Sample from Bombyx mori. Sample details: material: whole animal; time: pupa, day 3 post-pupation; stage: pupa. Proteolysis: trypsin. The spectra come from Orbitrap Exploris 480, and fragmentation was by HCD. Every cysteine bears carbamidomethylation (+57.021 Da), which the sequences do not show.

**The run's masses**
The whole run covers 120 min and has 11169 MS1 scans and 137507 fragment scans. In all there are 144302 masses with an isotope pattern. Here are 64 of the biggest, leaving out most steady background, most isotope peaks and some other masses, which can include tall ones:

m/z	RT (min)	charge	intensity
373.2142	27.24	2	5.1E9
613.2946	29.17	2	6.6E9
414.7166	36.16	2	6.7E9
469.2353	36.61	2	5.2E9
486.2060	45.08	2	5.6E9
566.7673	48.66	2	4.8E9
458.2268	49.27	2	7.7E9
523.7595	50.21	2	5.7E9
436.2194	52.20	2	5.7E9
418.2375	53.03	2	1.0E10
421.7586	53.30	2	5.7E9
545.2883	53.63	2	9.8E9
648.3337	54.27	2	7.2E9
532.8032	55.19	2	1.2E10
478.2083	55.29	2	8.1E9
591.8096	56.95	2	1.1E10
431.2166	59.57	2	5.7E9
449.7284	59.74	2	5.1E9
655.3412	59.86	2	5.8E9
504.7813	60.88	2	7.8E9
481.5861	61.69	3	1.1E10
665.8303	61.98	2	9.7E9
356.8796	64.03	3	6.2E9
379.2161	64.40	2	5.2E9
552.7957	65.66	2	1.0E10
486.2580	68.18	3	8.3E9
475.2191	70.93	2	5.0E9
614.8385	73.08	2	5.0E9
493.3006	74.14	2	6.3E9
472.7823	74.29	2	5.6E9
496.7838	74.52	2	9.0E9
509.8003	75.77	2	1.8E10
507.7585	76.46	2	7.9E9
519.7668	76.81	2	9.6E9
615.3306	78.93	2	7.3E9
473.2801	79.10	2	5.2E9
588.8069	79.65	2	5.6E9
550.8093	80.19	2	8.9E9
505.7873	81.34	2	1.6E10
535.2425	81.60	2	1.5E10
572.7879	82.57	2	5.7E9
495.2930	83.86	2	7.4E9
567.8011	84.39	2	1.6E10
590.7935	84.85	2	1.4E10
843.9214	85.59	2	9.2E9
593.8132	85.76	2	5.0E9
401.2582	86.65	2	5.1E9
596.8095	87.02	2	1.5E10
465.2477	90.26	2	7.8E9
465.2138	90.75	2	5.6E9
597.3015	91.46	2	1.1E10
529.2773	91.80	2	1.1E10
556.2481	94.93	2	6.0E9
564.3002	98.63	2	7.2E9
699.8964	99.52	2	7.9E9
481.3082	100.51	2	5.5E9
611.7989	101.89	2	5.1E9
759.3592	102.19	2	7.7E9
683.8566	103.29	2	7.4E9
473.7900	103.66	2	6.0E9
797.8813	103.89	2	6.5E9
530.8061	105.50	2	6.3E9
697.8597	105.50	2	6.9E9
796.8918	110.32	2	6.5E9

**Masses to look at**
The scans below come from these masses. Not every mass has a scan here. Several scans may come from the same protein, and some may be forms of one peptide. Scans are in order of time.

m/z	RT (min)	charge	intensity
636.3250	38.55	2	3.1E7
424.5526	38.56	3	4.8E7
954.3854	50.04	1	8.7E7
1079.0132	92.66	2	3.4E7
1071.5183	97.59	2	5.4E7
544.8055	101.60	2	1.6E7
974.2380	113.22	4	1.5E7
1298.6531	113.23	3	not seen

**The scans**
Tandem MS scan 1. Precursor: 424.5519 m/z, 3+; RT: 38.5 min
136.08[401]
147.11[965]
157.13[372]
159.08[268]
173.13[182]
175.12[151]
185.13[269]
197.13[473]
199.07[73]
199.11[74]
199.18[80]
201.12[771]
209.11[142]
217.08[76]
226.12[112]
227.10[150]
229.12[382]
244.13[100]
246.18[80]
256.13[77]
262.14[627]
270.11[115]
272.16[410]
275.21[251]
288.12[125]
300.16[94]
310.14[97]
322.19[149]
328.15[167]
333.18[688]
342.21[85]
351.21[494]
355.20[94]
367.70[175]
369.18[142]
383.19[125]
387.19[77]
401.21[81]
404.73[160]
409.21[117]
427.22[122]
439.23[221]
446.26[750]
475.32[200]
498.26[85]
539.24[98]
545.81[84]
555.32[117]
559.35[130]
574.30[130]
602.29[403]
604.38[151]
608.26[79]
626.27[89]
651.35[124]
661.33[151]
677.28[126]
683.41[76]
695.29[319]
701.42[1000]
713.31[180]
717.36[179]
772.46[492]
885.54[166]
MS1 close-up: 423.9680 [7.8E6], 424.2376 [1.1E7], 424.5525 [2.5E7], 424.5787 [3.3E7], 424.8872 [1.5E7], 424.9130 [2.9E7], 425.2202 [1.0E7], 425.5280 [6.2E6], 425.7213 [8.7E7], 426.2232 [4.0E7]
Peak identities:
- 147.11: y1 +K
- 262.14: y2 +D
- 333.18: y3 +A
- 446.26: y4 +L
- 559.35: y5 +I
- 185.13: b2 +IA
- 322.19: b3 +H
- 539.24: b5 +GC
- 626.27: b6 +S
- 713.31: b7 +S
- 244.13: y2-18
- 608.26: b6-18
- 695.29: b7-18
- 157.13: a2
- 300.16: int LAD
Match: IAHGCSSILADK
How sure: confident
Other contenders: nothing close
Source protein: C-1-tetrahydrofolate synthase, cytoplasmic (101743494, A0A8R1WIE0)

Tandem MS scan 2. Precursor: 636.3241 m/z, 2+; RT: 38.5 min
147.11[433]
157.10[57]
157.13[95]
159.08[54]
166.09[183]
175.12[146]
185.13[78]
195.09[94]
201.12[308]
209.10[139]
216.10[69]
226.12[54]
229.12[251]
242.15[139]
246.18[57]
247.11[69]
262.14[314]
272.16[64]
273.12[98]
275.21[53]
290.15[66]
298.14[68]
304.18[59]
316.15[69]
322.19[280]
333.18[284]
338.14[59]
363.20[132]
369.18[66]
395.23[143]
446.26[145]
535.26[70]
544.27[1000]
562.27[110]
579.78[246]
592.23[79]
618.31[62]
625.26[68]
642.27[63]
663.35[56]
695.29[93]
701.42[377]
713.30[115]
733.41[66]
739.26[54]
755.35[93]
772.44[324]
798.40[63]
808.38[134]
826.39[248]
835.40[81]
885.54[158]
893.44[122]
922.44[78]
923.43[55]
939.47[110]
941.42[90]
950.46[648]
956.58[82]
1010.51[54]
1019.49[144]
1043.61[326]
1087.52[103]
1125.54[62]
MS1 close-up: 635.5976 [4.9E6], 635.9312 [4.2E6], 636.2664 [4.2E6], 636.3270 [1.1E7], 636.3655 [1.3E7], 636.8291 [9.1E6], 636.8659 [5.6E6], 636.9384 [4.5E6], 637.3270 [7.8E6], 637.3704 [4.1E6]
The same neutral mass as scan 1, at another charge and at about the same time. The peaks in common include scan 1's b2, b3, b7, y1, y2, y3 and y4.
Peak identities:
- 147.11: y1 +K
- 262.14: y2 +D
- 333.18: y3 +A
- 446.26: y4 +L
- 733.41: y7 +SSI
- 893.44: y8 +C
- 950.46: y9 +G
- 1087.52: y10 +H
- 544.27: y10^2
- 579.78: y11^2 +A
- 185.13: b2 +IA
- 322.19: b3 +H
- 713.30: b7
- 826.39: b8 +I
- 939.47: b9 +L
- 1010.51: b10 +A
- 1125.54: b11 +D
- 316.15: y3-17
- 535.26: y10-18^2
- 304.18: b3-18
- 695.29: b7-18
- 808.38: b8-18
- 157.13: a2
- 798.40: a8
- 195.09: int HG
- 201.12: int SI
- 209.10: int AH
Match: IAHGCSSILADK
How sure: confident
Other contenders: nothing close
Source protein: C-1-tetrahydrofolate synthase, cytoplasmic (101743494, A0A8R1WIE0)

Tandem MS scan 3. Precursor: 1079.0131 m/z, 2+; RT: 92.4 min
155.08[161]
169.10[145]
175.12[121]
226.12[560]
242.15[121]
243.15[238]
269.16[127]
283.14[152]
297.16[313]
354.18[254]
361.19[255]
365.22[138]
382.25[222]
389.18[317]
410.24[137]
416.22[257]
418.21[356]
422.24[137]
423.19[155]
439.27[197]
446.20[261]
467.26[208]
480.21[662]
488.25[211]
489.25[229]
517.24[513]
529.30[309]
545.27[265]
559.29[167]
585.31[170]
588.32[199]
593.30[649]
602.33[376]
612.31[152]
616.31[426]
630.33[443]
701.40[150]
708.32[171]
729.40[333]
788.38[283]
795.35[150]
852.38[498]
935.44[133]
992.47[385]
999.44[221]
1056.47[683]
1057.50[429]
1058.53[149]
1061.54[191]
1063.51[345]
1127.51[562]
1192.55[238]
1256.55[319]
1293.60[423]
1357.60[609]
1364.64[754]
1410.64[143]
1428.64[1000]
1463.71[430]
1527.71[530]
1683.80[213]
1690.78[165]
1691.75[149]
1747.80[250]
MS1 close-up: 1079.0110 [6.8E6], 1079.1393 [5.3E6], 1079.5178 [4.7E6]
Peak identities:
- 423.19: y3 +M[+15.9949]EK
- 480.21: y4 +G
- 593.30: y5 +I
- 708.32: y6 +D
- 795.35: y7 +S
- 852.38: y8 +G
- 999.44: y9 +F
- 1056.47: y10 +G
- 1127.51: y11 +A
- 1256.55: y12 +E
- 1357.60: y13 +T
- 1428.64: y14 +A
- 1527.71: y15 +V
- 1690.78: y16 +Y
- 1747.80: y17 +G
- 242.15: b3 +LAG
- 410.24: b5 +PA
- 467.26: b6 +G
- 630.33: b7 +Y
- 729.40: b8 +V
- 416.22: y4-64
- 529.30: y5-64
- 788.38: y8-64
- 992.47: y10-64
- 1063.51: y11-64
- 1192.55: y12-64
- 1293.60: y13-64
- 1364.64: y14-64
- 1410.64: y14-18
- 1463.71: y15-64
- 1683.80: y17-64
- 612.31: b7-18
- 382.25: a5
- 439.27: a6
- 602.33: a7
- 701.40: a8
- 155.08: int GP
- 169.10: int PA
- 226.12: int AGP
- 283.14: int GPAG
- 297.16: int AGPA
- 389.18: int PAGY
- 488.25: int PAGYV
- 559.29: int PAGYVA
Match: LAGPAGYVATEAGFGSDIGM[+15.9949]EK
How sure: confident
Other contenders: nothing close
Source protein: C-1-tetrahydrofolate synthase, cytoplasmic (101743494, A0A8R1WIE0)

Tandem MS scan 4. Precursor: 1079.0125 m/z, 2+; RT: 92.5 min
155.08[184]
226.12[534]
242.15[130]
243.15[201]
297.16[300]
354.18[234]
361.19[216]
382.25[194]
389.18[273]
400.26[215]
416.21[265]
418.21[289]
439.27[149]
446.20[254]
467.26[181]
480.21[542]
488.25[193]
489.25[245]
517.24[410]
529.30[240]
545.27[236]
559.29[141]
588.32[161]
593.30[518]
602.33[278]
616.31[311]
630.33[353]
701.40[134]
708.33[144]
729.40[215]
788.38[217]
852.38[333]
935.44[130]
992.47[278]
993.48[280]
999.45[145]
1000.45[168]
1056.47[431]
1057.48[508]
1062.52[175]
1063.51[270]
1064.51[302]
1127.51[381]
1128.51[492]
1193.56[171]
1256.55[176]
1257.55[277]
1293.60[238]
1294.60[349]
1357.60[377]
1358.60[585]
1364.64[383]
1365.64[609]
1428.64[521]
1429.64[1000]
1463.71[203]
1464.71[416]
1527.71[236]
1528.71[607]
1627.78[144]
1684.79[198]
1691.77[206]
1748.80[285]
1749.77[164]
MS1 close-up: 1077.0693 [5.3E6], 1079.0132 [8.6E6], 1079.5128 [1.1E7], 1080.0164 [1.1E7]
The same precursor as scan 3 and at about the same time. The peaks in common include that scan's y8, y9, y10, y11, y12, y13, y14 and y15.
Peak identities:
- 480.21: y4
- 593.30: y5 +I
- 708.33: y6 +D
- 852.38: y8 +GS
- 999.45: y9 +F
- 1056.47: y10 +G
- 1127.51: y11 +A
- 1256.55: y12 +E
- 1357.60: y13 +T
- 1428.64: y14 +A
- 1527.71: y15 +V
- 242.15: b3 +LAG
- 467.26: b6 +PAG
- 630.33: b7 +Y
- 729.40: b8 +V
- 416.21: y4-64
- 529.30: y5-64
- 788.38: y8-64
- 992.47: y10-64
- 1063.51: y11-64
- 1293.60: y13-64
- 1364.64: y14-64
- 1463.71: y15-64
- 439.27: a6
- 602.33: a7
- 701.40: a8
- 226.12: int AGP
- 297.16: int AGPA
- 389.18: int PAGY
- 488.25: int PAGYV
- 559.29: int PAGYVA
- 993.48: y10-64 isotope
- 1000.45: y9 isotope
- 1057.48: y10 isotope
- 1064.51: y11-64 isotope
- 1128.51: y11 isotope
- 1294.60: y13-64 isotope
- 1358.60: y13 isotope
- 1365.64: y14-64 isotope
Match: LAGPAGYVATEAGFGSDIGM[+15.9949]EK
How sure: confident
Other contenders: nothing close
Source protein: C-1-tetrahydrofolate synthase, cytoplasmic (101743494, A0A8R1WIE0)

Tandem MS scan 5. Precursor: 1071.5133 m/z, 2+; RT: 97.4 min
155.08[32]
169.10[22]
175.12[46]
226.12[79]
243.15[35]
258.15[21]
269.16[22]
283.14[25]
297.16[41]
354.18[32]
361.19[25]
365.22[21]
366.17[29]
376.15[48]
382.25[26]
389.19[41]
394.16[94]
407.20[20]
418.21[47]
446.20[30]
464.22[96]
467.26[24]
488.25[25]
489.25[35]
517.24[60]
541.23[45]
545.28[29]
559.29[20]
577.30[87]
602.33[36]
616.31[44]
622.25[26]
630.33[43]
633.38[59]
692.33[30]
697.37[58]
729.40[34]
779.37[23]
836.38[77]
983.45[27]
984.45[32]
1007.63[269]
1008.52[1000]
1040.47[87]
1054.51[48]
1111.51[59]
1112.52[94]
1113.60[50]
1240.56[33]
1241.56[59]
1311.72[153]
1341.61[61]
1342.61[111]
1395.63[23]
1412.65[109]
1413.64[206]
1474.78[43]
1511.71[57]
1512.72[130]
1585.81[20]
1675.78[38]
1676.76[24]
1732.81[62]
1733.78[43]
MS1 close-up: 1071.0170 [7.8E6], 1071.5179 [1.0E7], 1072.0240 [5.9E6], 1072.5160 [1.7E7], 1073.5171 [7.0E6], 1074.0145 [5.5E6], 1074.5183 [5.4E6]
Peak identities:
- 407.20: y3 +MEK
- 464.22: y4 +G
- 577.30: y5 +I
- 692.33: y6 +D
- 779.37: y7 +S
- 836.38: y8 +G
- 983.45: y9 +F
- 1040.47: y10 +G
- 1111.51: y11 +A
- 1240.56: y12 +E
- 1341.61: y13 +T
- 1412.65: y14 +A
- 1511.71: y15 +V
- 467.26: b6
- 630.33: b7 +Y
- 729.40: b8 +V
- 258.15: y2-18
- 389.19: y3-18
- 446.20: y4-18
- 559.29: y5-18
- 1395.63: y14-17
- 602.33: a7
- 226.12: int AGP
- 283.14: int GPAG
- 297.16: int AGPA
- 488.25: int PAGYV
- 984.45: y9 isotope
- 1112.52: y11 isotope
- 1241.56: y12 isotope
- 1342.61: y13 isotope
- 1413.64: y14 isotope
- 1512.72: y15 isotope
Match: LAGPAGYVATEAGFGSDIGMEK at M+1
How sure: confident
Other contenders: nothing close
Source protein: C-1-tetrahydrofolate synthase, cytoplasmic (101743494, A0A8R1WIE0)

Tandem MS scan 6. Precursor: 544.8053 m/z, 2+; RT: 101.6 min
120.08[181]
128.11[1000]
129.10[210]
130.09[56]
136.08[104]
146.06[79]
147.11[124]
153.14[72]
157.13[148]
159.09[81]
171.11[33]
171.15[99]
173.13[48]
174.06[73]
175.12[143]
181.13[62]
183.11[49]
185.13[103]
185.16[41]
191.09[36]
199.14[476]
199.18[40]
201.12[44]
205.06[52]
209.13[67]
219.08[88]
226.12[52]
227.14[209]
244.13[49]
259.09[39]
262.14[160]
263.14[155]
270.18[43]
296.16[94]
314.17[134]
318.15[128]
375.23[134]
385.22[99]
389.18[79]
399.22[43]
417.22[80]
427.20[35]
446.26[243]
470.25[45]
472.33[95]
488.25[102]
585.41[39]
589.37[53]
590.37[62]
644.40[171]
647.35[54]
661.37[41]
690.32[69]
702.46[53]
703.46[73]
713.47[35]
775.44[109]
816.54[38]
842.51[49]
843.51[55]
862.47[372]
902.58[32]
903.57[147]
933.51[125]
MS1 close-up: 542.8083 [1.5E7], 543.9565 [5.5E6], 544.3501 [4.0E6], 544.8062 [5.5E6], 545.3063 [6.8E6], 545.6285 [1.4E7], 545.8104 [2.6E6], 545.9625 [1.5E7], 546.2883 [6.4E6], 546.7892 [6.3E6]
Peak identities:
- 147.11: y1 +K
- 262.14: y2 +D
- 375.23: y3 +L
- 446.26: y4 +A
- 644.40: y6 +VV
- 775.44: y7 +M
- 862.47: y8 +S
- 933.51: y9 +A
- 227.14: b2 +[+42.0106]-LA
- 314.17: b3 +S
- 129.10: y1-18
- 130.09: y1-17
- 244.13: y2-18
- 209.13: b2-18
- 296.16: b3-18
- 427.20: b4-18
- 128.11: a1
- 199.14: a2
- 157.13: int AL-28
- 171.11: int VA
- 185.13: int AL
- 191.09: int SM-28
- 219.08: int SM
- 270.18: int VVA
- 318.15: int SMV
- 389.18: int ASMV
- 399.22: int VALD
- 417.22: int SMVV
Match: [+42.0106]-LASMVVALDK
How sure: probable
Other contenders: nothing close
Source protein: C-1-tetrahydrofolate synthase, cytoplasmic (101743494, A0A8R1WIE0)

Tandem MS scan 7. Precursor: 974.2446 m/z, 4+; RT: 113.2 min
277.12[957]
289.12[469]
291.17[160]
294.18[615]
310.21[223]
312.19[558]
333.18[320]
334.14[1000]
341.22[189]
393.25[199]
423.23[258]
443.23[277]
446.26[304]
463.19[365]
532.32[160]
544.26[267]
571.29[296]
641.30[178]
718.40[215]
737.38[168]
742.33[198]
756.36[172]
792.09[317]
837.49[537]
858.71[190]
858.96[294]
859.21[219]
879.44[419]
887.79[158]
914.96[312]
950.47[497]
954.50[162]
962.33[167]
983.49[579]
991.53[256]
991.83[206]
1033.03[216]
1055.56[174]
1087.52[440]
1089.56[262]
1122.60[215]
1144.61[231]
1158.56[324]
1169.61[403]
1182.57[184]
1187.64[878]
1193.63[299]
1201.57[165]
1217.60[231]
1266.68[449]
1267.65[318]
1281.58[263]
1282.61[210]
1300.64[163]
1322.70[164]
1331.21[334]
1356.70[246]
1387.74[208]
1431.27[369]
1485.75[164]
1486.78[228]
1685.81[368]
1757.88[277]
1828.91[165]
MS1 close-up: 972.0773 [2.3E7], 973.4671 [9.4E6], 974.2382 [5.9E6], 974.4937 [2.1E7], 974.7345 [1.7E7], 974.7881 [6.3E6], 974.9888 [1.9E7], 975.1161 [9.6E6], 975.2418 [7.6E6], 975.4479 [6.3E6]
Relative to scan 2, this peptide measures about 2622.32 Da heavier. Recurring here: scan 2's y3, y4, y9, y10 and y10^2.
Peak identities:
- 333.18: y3 +ADK
- 446.26: y4 +L
- 950.47: y9
- 1087.52: y10 +H
- 544.26: y10^2
- 1158.56: y11 +A
- 1757.88: y17
- 879.44: y17^2
- 1828.91: y18 +A
- 914.96: y18^2
- 983.49: y19^2 +H
- 1033.03: y20^2 +V
- 1089.56: y21^2 +L
- 1187.64: y23^2 +PV
- 792.09: y23^3
- 1266.68: y25^2 +GT
- 1331.21: y26^2 +E
- 887.79: y26^3
- 1387.74: y27^2 +L
- 1431.27: y28^2 +S
- 954.50: y28^3
- 1144.61: y33^3
- 334.14: b3 +DAF
- 463.19: b4 +E
- 1486.78: y29-17^2
- 756.36: b7-18
- 294.18: int PTL-18
- 310.21: int PVL
- 312.19: int PTL
- 443.23: int PTLM
- 571.29: int PTLMQ
Match: DAFEPTLMQSLEGTPVLVHAGPFANIAHGCSSILADK
How sure: probable
Other contenders: nothing close
Source protein: C-1-tetrahydrofolate synthase, cytoplasmic (101743494, A0A8R1WIE0)

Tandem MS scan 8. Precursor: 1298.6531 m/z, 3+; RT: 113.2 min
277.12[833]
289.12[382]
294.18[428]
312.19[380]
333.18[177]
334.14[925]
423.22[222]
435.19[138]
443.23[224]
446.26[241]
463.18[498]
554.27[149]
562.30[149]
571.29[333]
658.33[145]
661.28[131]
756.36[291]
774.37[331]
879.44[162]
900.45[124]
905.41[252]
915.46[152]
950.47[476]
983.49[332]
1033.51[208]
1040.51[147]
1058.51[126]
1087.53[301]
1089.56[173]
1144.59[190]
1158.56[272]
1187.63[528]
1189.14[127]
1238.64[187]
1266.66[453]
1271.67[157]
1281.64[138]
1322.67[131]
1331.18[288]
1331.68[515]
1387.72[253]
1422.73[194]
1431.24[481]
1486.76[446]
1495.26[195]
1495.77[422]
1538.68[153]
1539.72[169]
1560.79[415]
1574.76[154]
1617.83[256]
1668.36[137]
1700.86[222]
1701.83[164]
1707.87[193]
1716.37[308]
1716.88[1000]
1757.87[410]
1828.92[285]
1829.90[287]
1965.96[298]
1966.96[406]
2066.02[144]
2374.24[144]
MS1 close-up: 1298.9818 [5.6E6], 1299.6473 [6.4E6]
The same neutral mass as scan 7, at another charge and at about the same time. Recurring here: scan 7's y18, y19^2, y21^2, y23^2, y25^2, y26^2, y27^2 and y28^2.
Peak identities:
- 333.18: y3 +ADK
- 446.26: y4 +L
- 950.47: y9
- 1087.53: y10 +H
- 1158.56: y11 +A
- 1271.67: y12 +I
- 1700.86: y16
- 1757.87: y17 +G
- 879.44: y17^2
- 1828.92: y18 +A
- 1965.96: y19 +H
- 983.49: y19^2
- 1089.56: y21^2 +LV
- 2374.24: y23 +PV
- 1187.63: y23^2
- 1266.66: y25^2 +GT
- 1331.18: y26^2 +E
- 1387.72: y27^2 +L
- 1431.24: y28^2 +S
- 1495.26: y29^2 +Q
- 1560.79: y30^2 +M
- 1716.37: y33^2 +PTL
- 334.14: b3 +DAF
- 463.18: b4 +E
- 661.28: b6 +PT
- 774.37: b7 +L
- 905.41: b8 +M
- 1829.90: b17
- 2066.02: b19 +VH
- 1033.51: b19^2
- 1322.67: y26-17^2
- 1422.73: y28-17^2
- 1486.76: y29-17^2
- 1707.87: y33-17^2
- 756.36: b7-18
- 435.19: a4
- 277.12: int FE
- 294.18: int PTL-18
- 312.19: int PTL
- 443.23: int PTLM
- 571.29: int PTLMQ
- 658.33: int PTLMQS
- 1331.68: y26^2 isotope
- 1495.77: y29^2 isotope
- 1716.88: y33^2 isotope
- 1966.96: y19 isotope
Match: DAFEPTLMQSLEGTPVLVHAGPFANIAHGCSSILADK
How sure: confident
Other contenders: nothing close
Source protein: C-1-tetrahydrofolate synthase, cytoplasmic (101743494, A0A8R1WIE0)

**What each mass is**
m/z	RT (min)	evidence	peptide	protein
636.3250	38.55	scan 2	IAHGCSSILADK	C-1-tetrahydrofolate synthase, cytoplasmic (A0A8R1WIE0)
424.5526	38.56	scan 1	IAHGCSSILADK	C-1-tetrahydrofolate synthase, cytoplasmic (A0A8R1WIE0)
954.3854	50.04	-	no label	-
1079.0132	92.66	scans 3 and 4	LAGPAGYVATEAGFGSDIGM[+15.9949]EK	C-1-tetrahydrofolate synthase, cytoplasmic (A0A8R1WIE0)
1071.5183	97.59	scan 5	LAGPAGYVATEAGFGSDIGMEK at M+1	C-1-tetrahydrofolate synthase, cytoplasmic (A0A8R1WIE0)
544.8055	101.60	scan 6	[+42.0106]-LASMVVALDK	C-1-tetrahydrofolate synthase, cytoplasmic (A0A8R1WIE0)
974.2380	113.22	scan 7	DAFEPTLMQSLEGTPVLVHAGPFANIAHGCSSILADK	C-1-tetrahydrofolate synthase, cytoplasmic (A0A8R1WIE0)
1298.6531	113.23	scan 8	DAFEPTLMQSLEGTPVLVHAGPFANIAHGCSSILADK	C-1-tetrahydrofolate synthase, cytoplasmic (A0A8R1WIE0)

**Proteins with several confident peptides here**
- Scans 1, 2, 3, 4, 5, 6, 7 and 8: 4 peptides of C-1-tetrahydrofolate synthase, cytoplasmic (101743494, A0A8R1WIE0). These scans cover residues 584-593, 615-651 and 656-677 of its 933 residues.